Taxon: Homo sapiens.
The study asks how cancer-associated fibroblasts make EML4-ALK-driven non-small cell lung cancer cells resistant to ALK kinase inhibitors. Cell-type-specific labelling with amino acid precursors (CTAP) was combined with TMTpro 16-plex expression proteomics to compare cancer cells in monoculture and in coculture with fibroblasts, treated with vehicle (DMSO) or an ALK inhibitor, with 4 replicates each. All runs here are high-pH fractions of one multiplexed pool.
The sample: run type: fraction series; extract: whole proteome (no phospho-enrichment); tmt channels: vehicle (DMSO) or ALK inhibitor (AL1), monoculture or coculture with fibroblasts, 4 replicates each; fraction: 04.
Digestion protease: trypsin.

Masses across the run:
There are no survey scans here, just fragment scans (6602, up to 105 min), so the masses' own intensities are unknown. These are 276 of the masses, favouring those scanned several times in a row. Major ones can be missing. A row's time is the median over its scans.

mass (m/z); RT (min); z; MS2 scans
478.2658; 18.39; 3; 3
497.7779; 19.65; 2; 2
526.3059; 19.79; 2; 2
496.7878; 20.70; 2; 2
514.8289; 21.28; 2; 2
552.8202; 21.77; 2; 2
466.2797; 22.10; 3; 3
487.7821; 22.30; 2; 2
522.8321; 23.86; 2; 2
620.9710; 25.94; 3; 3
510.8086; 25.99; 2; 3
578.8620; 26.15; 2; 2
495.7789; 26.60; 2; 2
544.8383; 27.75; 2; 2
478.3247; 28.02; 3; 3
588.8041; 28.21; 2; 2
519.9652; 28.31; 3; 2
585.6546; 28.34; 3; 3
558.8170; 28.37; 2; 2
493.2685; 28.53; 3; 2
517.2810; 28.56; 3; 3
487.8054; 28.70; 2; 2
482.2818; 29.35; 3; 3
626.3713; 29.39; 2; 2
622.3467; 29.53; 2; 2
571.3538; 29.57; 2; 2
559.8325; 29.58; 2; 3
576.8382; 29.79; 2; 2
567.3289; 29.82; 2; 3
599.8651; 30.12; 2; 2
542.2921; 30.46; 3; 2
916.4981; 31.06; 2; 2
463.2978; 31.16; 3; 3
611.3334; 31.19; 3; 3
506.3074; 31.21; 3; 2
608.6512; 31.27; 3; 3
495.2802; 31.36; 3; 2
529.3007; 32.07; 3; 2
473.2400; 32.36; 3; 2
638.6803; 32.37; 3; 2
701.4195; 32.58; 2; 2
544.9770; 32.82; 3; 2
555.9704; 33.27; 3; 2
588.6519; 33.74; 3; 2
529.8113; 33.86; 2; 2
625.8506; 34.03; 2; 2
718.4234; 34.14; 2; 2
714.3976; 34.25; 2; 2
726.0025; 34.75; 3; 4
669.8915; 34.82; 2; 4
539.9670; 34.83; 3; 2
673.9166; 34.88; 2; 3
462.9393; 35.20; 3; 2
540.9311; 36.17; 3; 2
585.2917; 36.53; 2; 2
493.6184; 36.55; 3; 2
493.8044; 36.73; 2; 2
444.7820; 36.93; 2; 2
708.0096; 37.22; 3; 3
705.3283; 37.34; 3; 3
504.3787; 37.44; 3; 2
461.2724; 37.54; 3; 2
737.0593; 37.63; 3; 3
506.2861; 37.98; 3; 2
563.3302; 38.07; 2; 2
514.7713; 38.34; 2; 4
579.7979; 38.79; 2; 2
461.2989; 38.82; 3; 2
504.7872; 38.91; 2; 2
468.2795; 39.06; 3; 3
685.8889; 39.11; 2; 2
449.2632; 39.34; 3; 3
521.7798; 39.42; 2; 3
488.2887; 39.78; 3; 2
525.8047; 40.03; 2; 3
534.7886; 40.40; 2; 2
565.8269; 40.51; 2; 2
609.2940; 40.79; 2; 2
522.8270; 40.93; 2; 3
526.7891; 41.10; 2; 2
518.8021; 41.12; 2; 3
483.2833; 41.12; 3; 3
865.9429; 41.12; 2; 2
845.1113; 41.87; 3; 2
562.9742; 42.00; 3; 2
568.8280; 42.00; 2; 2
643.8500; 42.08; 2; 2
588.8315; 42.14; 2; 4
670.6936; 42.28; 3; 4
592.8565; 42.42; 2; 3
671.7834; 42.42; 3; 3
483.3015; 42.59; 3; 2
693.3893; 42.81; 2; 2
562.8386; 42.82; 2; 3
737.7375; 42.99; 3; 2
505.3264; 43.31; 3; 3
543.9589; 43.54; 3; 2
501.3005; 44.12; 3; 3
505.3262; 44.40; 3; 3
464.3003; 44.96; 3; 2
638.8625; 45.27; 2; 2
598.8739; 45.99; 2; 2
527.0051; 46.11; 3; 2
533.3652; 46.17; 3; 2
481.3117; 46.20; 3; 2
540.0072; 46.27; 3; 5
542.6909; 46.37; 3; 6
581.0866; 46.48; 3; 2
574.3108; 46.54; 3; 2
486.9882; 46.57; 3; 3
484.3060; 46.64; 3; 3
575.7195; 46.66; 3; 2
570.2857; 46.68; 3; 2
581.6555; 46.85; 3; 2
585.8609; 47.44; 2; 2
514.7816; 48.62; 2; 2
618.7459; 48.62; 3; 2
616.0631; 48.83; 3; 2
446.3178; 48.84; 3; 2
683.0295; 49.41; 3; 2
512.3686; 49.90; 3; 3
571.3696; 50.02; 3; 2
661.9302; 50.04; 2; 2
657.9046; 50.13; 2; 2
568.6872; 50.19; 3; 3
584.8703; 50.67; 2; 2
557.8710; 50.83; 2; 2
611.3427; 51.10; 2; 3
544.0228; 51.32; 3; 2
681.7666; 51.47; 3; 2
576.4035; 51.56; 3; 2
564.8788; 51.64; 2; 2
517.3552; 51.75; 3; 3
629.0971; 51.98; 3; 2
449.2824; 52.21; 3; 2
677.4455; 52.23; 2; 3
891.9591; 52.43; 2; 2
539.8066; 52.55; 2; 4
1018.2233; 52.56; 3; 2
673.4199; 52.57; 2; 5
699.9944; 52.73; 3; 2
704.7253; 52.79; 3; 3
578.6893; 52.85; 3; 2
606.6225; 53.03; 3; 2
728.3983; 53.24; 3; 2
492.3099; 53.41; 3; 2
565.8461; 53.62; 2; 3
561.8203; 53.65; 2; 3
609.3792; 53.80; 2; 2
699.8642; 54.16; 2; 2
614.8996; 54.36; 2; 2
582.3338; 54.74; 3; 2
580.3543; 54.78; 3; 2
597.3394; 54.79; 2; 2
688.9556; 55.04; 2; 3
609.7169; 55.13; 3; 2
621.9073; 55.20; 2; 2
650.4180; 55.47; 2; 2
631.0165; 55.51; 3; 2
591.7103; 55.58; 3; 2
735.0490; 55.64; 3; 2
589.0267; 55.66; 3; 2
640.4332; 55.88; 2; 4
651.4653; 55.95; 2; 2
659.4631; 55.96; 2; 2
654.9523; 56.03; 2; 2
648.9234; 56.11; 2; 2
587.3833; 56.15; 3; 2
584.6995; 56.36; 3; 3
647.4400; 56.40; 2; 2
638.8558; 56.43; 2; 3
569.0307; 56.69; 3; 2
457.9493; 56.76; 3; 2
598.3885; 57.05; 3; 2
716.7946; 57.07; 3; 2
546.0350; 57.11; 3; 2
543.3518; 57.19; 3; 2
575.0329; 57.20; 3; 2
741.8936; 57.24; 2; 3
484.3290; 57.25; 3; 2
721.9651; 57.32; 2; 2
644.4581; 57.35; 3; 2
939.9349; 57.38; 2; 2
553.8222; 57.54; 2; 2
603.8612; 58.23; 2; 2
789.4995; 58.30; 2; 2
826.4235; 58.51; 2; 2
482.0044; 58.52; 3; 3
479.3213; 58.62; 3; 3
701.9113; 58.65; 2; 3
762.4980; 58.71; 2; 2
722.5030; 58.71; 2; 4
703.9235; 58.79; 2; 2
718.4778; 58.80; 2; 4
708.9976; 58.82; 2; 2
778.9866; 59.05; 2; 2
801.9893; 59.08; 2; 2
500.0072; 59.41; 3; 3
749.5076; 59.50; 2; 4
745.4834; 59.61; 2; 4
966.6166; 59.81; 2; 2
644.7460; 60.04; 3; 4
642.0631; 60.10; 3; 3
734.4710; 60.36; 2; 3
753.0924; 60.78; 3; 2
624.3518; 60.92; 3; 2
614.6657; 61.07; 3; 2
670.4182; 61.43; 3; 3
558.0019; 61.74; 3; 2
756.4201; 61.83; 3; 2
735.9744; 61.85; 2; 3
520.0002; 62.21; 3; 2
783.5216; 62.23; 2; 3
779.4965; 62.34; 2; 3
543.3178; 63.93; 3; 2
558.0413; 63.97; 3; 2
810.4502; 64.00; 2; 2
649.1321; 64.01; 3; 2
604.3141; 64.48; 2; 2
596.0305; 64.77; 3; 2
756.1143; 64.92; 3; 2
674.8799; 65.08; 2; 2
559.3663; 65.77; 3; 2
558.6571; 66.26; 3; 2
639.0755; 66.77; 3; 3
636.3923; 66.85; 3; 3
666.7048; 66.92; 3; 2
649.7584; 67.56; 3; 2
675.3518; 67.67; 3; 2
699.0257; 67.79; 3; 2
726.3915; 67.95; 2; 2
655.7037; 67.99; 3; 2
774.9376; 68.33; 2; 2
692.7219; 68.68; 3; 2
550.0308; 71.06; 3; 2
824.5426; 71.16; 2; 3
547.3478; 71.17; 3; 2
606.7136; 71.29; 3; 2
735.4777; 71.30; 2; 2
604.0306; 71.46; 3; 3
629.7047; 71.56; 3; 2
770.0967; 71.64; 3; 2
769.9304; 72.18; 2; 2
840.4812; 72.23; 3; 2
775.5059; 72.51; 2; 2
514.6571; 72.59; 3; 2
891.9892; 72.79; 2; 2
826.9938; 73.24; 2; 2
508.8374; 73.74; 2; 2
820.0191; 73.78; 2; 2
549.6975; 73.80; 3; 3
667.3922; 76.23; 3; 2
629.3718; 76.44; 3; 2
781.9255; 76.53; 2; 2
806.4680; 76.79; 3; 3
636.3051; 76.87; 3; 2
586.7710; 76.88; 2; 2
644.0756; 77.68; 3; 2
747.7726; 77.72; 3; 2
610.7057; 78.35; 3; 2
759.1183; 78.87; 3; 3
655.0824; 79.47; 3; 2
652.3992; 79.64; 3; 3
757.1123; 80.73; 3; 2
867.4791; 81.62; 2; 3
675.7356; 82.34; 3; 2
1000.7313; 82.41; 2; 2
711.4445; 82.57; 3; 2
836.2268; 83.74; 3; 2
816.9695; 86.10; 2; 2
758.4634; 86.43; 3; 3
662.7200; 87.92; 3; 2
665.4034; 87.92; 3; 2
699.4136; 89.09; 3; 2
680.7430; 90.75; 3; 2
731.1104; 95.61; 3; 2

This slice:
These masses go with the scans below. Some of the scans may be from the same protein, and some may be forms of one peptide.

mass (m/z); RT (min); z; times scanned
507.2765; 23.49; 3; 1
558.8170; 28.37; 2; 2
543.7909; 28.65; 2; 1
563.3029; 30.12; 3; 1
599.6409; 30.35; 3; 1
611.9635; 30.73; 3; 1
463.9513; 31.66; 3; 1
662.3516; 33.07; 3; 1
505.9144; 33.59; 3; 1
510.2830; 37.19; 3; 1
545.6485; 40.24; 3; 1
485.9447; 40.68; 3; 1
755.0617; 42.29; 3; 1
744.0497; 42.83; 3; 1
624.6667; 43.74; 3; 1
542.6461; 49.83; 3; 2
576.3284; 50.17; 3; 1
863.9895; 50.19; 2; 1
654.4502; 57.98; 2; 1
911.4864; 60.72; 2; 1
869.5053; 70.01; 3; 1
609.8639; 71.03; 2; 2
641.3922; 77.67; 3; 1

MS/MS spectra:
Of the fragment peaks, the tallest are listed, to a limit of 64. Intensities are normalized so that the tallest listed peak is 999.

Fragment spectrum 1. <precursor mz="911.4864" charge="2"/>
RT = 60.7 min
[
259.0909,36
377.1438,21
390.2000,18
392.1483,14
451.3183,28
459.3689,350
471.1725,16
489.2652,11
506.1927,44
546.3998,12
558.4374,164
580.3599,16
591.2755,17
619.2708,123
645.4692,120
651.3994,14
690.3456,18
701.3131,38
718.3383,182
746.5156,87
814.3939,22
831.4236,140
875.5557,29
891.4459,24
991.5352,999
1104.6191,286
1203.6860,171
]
Explained peaks:
y1	451.3183
y2	580.3599
y3	651.3994
y6	991.5352
y7	1104.6191
y8	1203.6860
b3	377.1438
b5	619.2708
b6	718.3383
b7	831.4236
b6-NH3	701.3131
b7-NH3	814.3939
a5	591.2755
a6	690.3456
int FEI	390.2000
Matches:
- NDFEIVLPENAEK[TMTpro]: 0.90
Protein: Cell division cycle 5-like protein (CDC5L, Q99459)

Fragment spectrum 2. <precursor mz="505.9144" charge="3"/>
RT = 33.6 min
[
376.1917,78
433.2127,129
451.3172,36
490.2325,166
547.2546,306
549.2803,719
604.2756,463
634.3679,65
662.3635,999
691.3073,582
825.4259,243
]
Explained peaks:
y4	376.1917
y5	433.2127
y6	490.2325
y7	547.2546
y8	604.2756
y9	691.3073
b2	549.2803
b3	662.3635
b4	825.4259
a3	634.3679
Matches:
- [TMTpro]-EDIYSGGGGGGSR: 0.90
Protein: Heterogeneous nuclear ribonucleoprotein A0 (HNRNPA0, Q13151)

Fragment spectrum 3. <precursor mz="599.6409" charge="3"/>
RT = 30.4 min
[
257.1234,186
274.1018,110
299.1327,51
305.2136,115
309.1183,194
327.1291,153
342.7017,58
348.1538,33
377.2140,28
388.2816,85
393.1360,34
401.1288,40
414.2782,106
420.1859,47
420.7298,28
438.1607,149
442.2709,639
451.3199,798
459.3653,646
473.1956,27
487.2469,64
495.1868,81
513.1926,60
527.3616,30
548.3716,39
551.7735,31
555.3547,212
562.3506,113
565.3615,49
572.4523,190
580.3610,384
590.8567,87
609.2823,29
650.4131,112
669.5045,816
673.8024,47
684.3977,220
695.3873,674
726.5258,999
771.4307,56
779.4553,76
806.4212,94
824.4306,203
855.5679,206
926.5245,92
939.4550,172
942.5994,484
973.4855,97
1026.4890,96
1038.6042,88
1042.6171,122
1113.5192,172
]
Explained peaks:
y1	451.3199
y2	580.3610
y3	695.3873
y4	824.4306
y5	939.4550
y6	1026.4890
y7	1113.5192
b1	442.2709
b2	555.3547
b3	684.3977
b3(2+)	342.7017
b4	771.4307
b6	973.4855
b6(2+)	487.2469
b7(2+)	551.7735
b8(2+)	609.2823
b9(2+)	673.8024
y2-H2O	562.3506
y4-H2O	806.4212
b4-H2O(2+)	377.2140
b5-H2O(2+)	420.7298
a1	414.2782
a2	527.3616
tag ion	305.2136
Matches:
- [TMTpro]-HLESSDEDEK[TMTpro]: 0.99
Protein: Utrophin (UTRN, P46939)

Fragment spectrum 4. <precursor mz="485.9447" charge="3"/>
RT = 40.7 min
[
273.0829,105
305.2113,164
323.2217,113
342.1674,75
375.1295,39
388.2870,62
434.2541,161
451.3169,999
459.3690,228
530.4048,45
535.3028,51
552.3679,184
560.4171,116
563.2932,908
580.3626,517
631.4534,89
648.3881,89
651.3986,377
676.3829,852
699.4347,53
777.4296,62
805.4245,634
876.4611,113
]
Explained peaks:
y1	451.3169
y2	580.3626
y3	651.3986
b1	434.2541
b2	563.2932
b3	676.3829
b4	805.4245
b5	876.4611
a2	535.3028
a3	648.3881
a4	777.4296
tag ion	305.2113
Matches:
- [TMTpro]-EELEAEK[TMTpro]: 0.98
Protein: Nucleoprotein TPR (TPR, P12270)

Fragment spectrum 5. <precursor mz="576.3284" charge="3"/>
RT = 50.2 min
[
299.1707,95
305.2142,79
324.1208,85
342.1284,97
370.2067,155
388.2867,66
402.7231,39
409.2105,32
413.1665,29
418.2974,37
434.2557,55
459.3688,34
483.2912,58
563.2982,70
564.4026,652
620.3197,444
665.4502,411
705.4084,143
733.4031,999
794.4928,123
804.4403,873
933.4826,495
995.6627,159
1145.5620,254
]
Explained peaks:
y2	564.4026
y3	665.4502
y4	794.4928
b1	434.2557
b2	563.2982
b3	620.3197
b4	733.4031
b5	804.4403
b6	933.4826
b8-H2O	1145.5620
a4	705.4084
tag ion	305.2142
Matches:
- [TMTpro]-EEGLAEETLK[TMTpro]: 0.99
Protein: WASH complex subunit 4 (WASHC4, Q2M389)

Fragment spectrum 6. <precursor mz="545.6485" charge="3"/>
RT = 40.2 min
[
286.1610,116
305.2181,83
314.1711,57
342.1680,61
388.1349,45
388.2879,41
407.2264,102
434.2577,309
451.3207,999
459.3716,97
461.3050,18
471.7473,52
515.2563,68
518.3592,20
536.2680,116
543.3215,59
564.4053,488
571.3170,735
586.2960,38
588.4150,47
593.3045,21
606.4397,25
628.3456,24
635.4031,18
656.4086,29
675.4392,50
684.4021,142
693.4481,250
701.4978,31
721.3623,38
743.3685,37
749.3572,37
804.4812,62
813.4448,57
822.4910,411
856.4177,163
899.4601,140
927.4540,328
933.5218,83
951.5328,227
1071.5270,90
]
Explained peaks:
y1	451.3207
y2	564.4053
y3	693.4481
y4	822.4910
y5	951.5328
b1	434.2577
b2	571.3170
b2(2+)	286.1610
b3	684.4021
b4	813.4448
b4(2+)	407.2264
b5(2+)	471.7473
b6	1071.5270
b6(2+)	536.2680
y3-H2O	675.4392
y4-H2O	804.4812
y5-H2O	933.5218
a2	543.3215
a3	656.4086
int EEE	388.1349
Matches:
- [TMTpro]-EHLEEEIK[TMTpro]: 0.99
Protein: Thyroid receptor-interacting protein 11 (TRIP11, Q15643)

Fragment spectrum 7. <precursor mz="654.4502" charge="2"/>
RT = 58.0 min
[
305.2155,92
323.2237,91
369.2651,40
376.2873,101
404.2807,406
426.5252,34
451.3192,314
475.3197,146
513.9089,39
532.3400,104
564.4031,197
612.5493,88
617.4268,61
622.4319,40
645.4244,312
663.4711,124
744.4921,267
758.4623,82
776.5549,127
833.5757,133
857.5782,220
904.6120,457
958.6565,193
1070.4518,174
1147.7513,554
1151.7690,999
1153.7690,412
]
Explained peaks:
y1	451.3192
y2	564.4031
y3	663.4711
y4	776.5549
y5	833.5757
y6	904.6120
b1	404.2807
b2	475.3197
b3	532.3400
b4	645.4244
b5	744.4921
b6	857.5782
a1	376.2873
a4	617.4268
tag ion	305.2155
Matches:
- [TMTpro]-VAGLVLK[TMTpro]: 0.99
Protein: LisH domain-containing protein ARMC9 (ARMC9, Q7Z3E5)

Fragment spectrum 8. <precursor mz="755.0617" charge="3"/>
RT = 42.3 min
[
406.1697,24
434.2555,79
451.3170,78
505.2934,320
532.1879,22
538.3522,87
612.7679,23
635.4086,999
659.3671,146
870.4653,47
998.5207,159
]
Explained peaks:
y1	451.3170
y2	538.3522
y3	635.4086
b1	434.2555
b2	505.2934
b4	659.3671
b6	870.4653
b8	998.5207
Matches:
- [TMTpro]-EAPGPNGATEEDGVPSK[TMTpro]: 0.99
Protein: Choline-phosphate cytidylyltransferase A (PCYT1A, P49585)

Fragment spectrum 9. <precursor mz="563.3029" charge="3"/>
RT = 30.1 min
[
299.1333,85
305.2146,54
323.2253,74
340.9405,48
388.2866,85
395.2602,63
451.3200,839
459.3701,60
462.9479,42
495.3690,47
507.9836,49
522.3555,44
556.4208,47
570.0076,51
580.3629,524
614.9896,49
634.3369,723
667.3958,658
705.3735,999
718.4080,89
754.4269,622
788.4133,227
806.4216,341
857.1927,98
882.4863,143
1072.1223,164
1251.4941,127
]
Explained peaks:
y1	451.3200
y2	580.3629
y3	667.3958
y4	754.4269
y5	882.4863
b3	634.3369
b4	705.3735
b5	806.4216
b5-H2O	788.4133
tag ion	305.2146
Matches:
- [TMTpro]-EEAATQSSEK[TMTpro]: 0.99
Protein: Trafficking protein particle complex subunit 8 (TRAPPC8, Q9Y2L5)

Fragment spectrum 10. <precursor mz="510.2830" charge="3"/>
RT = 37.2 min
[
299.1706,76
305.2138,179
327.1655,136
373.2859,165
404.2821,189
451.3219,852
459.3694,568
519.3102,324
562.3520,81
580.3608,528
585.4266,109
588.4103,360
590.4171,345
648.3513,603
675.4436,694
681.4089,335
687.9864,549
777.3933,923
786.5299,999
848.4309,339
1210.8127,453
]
Explained peaks:
y1	451.3219
y2	580.3608
y3	681.4089
b1	404.2821
b2	519.3102
b3	648.3513
b4	777.3933
b5	848.4309
y2-H2O	562.3520
tag ion	305.2138
Matches:
- [TMTpro]-VDEEATEK[TMTpro]: 0.99
Protein: Tyrosine-protein kinase BAZ1B (BAZ1B, Q9UIG0)

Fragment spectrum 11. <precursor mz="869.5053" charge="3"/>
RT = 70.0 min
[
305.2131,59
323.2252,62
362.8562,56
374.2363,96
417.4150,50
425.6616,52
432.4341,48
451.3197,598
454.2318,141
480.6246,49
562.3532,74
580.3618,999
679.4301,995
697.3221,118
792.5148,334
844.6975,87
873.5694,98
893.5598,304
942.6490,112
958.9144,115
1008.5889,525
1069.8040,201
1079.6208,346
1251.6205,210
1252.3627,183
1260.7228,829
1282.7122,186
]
Explained peaks:
y1	451.3197
y2	580.3618
y3	679.4301
y4	792.5148
y5	893.5598
y6	1008.5889
y7	1079.6208
b4	873.5694
b7	1260.7228
y2-H2O	562.3532
int PGLAD	454.2318
tag ion	305.2131
Matches:
- [TMTpro]-RWLLLC[Carbamidomethyl]NPGLADTIVEK[TMTpro]: 0.99
Protein: Glycogen phosphorylase, brain form (PYGB, P11216)

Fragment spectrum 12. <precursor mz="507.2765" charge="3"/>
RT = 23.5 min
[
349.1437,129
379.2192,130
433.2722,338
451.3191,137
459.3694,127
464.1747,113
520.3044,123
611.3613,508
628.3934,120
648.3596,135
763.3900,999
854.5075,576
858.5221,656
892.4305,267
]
Explained peaks:
y5	628.3934
y6(2+)	379.2192
b1	433.2722
b2	520.3044
b3	648.3596
b4	763.3900
b5	892.4305
y5-NH3	611.3613
Matches:
- [TMTpro]-QSQDEPLRSR: 0.99
Protein: TAR DNA-binding protein 43 (TARDBP, Q13148)

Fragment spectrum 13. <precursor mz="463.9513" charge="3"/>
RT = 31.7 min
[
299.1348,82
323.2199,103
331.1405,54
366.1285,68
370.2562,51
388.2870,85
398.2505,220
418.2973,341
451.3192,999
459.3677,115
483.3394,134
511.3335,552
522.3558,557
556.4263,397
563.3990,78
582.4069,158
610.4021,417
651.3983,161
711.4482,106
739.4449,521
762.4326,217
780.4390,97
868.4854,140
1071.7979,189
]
Explained peaks:
y1	451.3192
y2	522.3558
y3	651.3983
y4	780.4390
b3	398.2505
b4	511.3335
b5	610.4021
b6	739.4449
b7	868.4854
y4-H2O	762.4326
a3	370.2562
a4	483.3394
a5	582.4069
a6	711.4482
Matches:
- RQIIVEEAK[TMTpro]: 0.99
Protein: Cofilin-2 (CFL2, Q9Y281)

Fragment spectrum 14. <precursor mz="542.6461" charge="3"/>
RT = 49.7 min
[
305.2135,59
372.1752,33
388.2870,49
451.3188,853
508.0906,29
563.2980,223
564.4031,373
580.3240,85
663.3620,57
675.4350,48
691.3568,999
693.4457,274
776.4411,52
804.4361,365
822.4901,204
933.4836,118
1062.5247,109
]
Explained peaks:
y1	451.3188
y2	564.4031
y3	693.4457
y4	822.4901
b2	563.2980
b3	691.3568
b4	804.4361
b5	933.4836
b6	1062.5247
y3-H2O	675.4350
a3	663.3620
a4	776.4411
int IEE	372.1752
tag ion	305.2135
Matches:
- [TMTpro]-EEQIEELK[TMTpro]: 0.99
Protein: Thyroid receptor-interacting protein 11 (TRIP11, Q15643)

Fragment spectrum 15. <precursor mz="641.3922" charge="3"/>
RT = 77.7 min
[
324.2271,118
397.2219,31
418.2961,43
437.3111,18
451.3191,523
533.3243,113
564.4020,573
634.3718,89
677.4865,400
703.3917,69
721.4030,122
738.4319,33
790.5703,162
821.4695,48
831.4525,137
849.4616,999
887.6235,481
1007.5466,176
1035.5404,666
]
Explained peaks:
y1	451.3191
y2	564.4020
y3	677.4865
y4	790.5703
y5	887.6235
b1	418.2961
b2	533.3243
b3	634.3718
b4	721.4030
b5	849.4616
b6	1035.5404
b4-H2O	703.3917
b5-H2O	831.4525
a5	821.4695
a6	1007.5466
int PLL	324.2271
int WPL	397.2219
int PLLL	437.3111
Matches:
- [TMTpro]-LDTSQWPLLLK[TMTpro]: 0.99
Protein: H/ACA ribonucleoprotein complex subunit DKC1 (DKC1, O60832)

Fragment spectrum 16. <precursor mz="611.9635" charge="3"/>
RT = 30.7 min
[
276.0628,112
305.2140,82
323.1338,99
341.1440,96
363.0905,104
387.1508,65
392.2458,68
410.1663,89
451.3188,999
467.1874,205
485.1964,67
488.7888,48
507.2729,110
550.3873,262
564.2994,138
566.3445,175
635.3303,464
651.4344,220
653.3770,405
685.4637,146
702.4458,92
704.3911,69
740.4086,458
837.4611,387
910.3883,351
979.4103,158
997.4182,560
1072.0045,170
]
Explained peaks:
y1	451.3188
y2	566.3445
y3	653.3770
y4	740.4086
y5	837.4611
b1	392.2458
b2	507.2729
b3	564.2994
b4	635.3303
b6	910.3883
b7	997.4182
b7-H2O	979.4103
int C[Carbamidomethyl]D	276.0628
int DSPS	387.1508
tag ion	305.2140
Matches:
- [TMTpro]-SDGAC[Carbamidomethyl]DSPSSDK[TMTpro]: 0.99
Protein: Tyrosine-protein kinase BAZ1B (BAZ1B, Q9UIG0)

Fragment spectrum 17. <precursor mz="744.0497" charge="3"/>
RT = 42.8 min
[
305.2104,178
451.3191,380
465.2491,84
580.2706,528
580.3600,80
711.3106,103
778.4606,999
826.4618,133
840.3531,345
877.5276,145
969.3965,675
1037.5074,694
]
Explained peaks:
y1	451.3191
y2	580.3600
y4	778.4606
y5	877.5276
b1	465.2491
b2	580.2706
b3	711.3106
b4	840.3531
b5	969.3965
Matches:
- [TMTpro]-C[Carbamidomethyl]DMEEERVVPTEK[TMTpro]: 0.99
Protein: Ras-related protein Rab-3B (RAB3B, P20337)

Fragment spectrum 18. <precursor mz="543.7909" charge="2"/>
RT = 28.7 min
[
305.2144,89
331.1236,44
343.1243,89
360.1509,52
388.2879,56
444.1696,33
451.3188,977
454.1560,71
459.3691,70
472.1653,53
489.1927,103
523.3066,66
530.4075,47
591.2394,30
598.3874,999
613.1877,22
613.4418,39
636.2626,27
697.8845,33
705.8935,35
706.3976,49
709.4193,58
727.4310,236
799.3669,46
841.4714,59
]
Explained peaks:
y1	451.3188
y2	598.3874
y3	727.4310
y4	841.4714
b4	360.1509
b5	489.1927
b6	636.2626
y3-H2O	709.4193
b4-NH3	343.1243
b5-NH3	472.1653
int SNE	331.1236
tag ion	305.2144
Matches:
- TGSNEFK[TMTpro]: 0.95
Protein: Mitotic checkpoint protein BUB3 (BUB3, O43684)

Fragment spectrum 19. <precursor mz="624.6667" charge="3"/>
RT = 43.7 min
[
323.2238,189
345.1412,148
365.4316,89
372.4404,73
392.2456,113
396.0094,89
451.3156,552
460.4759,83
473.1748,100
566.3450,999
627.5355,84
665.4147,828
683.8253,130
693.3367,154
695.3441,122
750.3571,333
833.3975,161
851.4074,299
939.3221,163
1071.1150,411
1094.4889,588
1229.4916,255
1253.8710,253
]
Explained peaks:
y1	451.3156
y2	566.3450
y3	665.4147
b1	392.2456
b4	693.3367
b5	750.3571
b6	851.4074
b8	1094.4889
b6-H2O	833.3975
int TQD	345.1412
Matches:
- [TMTpro]-SEGDGTQDIVDK[TMTpro]: 0.99
Protein: Telomere-associated protein RIF1 (RIF1, Q5UIP0)

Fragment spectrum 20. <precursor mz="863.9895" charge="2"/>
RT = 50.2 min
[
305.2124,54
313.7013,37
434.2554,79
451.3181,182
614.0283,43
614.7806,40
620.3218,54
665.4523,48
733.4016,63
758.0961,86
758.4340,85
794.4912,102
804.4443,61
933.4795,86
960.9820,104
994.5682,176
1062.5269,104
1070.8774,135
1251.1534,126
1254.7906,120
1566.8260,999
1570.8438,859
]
The same neutral mass as scan 5, in a different charge state and at about the same time. The peaks in common include that scan's b1, b3, b4, b5, b6, y3 and y4.
Explained peaks:
y1	451.3181
y3	665.4523
y4	794.4912
y6	994.5682
b1	434.2554
b3	620.3218
b4	733.4016
b5	804.4443
b6	933.4795
b7	1062.5269
tag ion	305.2124
Matches:
- [TMTpro]-EEGLAEETLK[TMTpro]: 0.99
Protein: WASH complex subunit 4 (WASHC4, Q2M389)

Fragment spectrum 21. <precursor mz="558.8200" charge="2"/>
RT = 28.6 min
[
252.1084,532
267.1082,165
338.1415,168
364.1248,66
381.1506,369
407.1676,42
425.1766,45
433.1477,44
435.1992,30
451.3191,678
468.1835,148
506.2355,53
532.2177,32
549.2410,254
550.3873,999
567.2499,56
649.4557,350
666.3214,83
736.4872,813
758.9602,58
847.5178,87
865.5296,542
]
Explained peaks:
y1	451.3191
y2	550.3873
y3	649.4557
y4	736.4872
y5	865.5296
b2	252.1084
b3	381.1506
b4	468.1835
b5	567.2499
b6	666.3214
y5-H2O	847.5178
b3-NH3	364.1248
b5-H2O	549.2410
Matches:
- HNESVVK[TMTpro]: 0.98
Protein: 26S proteasome non-ATPase regulatory subunit 14 (PSMD14, O00487)

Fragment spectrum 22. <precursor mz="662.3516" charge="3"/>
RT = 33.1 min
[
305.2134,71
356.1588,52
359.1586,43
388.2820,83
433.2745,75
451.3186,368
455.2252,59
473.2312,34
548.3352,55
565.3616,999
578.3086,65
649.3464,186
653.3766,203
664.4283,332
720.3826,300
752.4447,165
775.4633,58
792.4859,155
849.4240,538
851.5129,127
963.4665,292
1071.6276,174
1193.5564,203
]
Explained peaks:
y1	451.3186
y2	565.3616
y3	664.4283
y4	792.4859
b1	433.2745
b3	649.3464
b4	720.3826
b5	849.4240
b6	963.4665
b8	1193.5564
y2-NH3	548.3352
y4-NH3	775.4633
tag ion	305.2134
Matches:
- [TMTpro]-QSEAENTEQVNK[TMTpro]: 0.99
Protein: Protein FAM114A2 (FAM114A2, Q9NRY5)

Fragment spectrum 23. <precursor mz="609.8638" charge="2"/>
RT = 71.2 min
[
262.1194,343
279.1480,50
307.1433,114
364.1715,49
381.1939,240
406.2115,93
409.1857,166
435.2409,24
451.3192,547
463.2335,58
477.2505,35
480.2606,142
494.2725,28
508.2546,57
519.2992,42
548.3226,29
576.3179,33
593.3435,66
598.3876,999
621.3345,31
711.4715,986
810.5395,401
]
Explained peaks:
y1	451.3192
y2	598.3876
y3	711.4715
y4	810.5395
b3	262.1194
b4	409.1857
b5	508.2546
b6	621.3345
a4	381.1939
a5	480.2606
a6	593.3435
Matches:
- GFGFVLFK[TMTpro]: 0.99
Protein: Heterogeneous nuclear ribonucleoprotein D0 (HNRNPD, Q14103) (or a close relative)

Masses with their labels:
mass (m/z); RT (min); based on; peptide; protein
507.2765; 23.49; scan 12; [TMTpro]-QSQDEPLRSR; TARDBP
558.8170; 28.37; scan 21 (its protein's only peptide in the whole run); HNESVVK[TMTpro]; PSMD14 (rests on one peptide)
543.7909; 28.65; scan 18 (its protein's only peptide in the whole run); TGSNEFK[TMTpro]; BUB3 (rests on one peptide)
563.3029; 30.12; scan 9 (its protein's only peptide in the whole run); [TMTpro]-EEAATQSSEK[TMTpro]; TRAPPC8 (rests on one peptide)
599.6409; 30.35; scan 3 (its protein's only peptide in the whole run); [TMTpro]-HLESSDEDEK[TMTpro]; UTRN (rests on one peptide)
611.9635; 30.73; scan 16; [TMTpro]-SDGAC[Carbamidomethyl]DSPSSDK[TMTpro]; BAZ1B
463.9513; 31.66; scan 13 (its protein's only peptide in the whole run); RQIIVEEAK[TMTpro]; CFL2 (rests on one peptide)
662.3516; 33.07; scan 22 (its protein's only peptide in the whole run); [TMTpro]-QSEAENTEQVNK[TMTpro]; FAM114A2 (rests on one peptide)
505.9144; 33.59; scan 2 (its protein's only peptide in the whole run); [TMTpro]-EDIYSGGGGGGSR; HNRNPA0 (rests on one peptide)
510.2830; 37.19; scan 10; [TMTpro]-VDEEATEK[TMTpro]; BAZ1B
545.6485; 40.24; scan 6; [TMTpro]-EHLEEEIK[TMTpro]; TRIP11
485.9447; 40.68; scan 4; [TMTpro]-EELEAEK[TMTpro]; TPR
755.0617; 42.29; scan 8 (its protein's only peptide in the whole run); [TMTpro]-EAPGPNGATEEDGVPSK[TMTpro]; PCYT1A (rests on one peptide)
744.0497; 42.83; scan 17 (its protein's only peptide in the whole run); [TMTpro]-C[Carbamidomethyl]DMEEERVVPTEK[TMTpro]; RAB3B (rests on one peptide)
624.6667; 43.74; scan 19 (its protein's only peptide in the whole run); [TMTpro]-SEGDGTQDIVDK[TMTpro]; RIF1 (rests on one peptide)
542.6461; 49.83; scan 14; [TMTpro]-EEQIEELK[TMTpro]; TRIP11
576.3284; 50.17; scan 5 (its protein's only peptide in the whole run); [TMTpro]-EEGLAEETLK[TMTpro]; WASHC4 (rests on one peptide)
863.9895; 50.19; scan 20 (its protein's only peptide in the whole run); [TMTpro]-EEGLAEETLK[TMTpro]; WASHC4 (rests on one peptide)
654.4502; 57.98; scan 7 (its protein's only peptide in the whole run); [TMTpro]-VAGLVLK[TMTpro]; ARMC9 (rests on one peptide)
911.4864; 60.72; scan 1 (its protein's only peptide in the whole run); NDFEIVLPENAEK[TMTpro]; CDC5L (rests on one peptide)
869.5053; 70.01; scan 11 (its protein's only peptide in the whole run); [TMTpro]-RWLLLC[Carbamidomethyl]NPGLADTIVEK[TMTpro]; PYGB (rests on one peptide)
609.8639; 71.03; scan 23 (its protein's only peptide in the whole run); GFGFVLFK[TMTpro]; HNRNPD (or a close relative) (rests on one peptide)
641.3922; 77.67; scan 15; [TMTpro]-LDTSQWPLLLK[TMTpro]; DKC1

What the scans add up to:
- Scans 6 and 14: 2 peptides of Thyroid receptor-interacting protein 11 (TRIP11, Q15643). These scans cover residues 906-913 and 1744-1751 of its 1979 residues.
- Scans 10 and 16: 2 peptides of Tyrosine-protein kinase BAZ1B (BAZ1B, Q9UIG0). These scans cover residues 143-150 and 152-163 of its 1483 residues.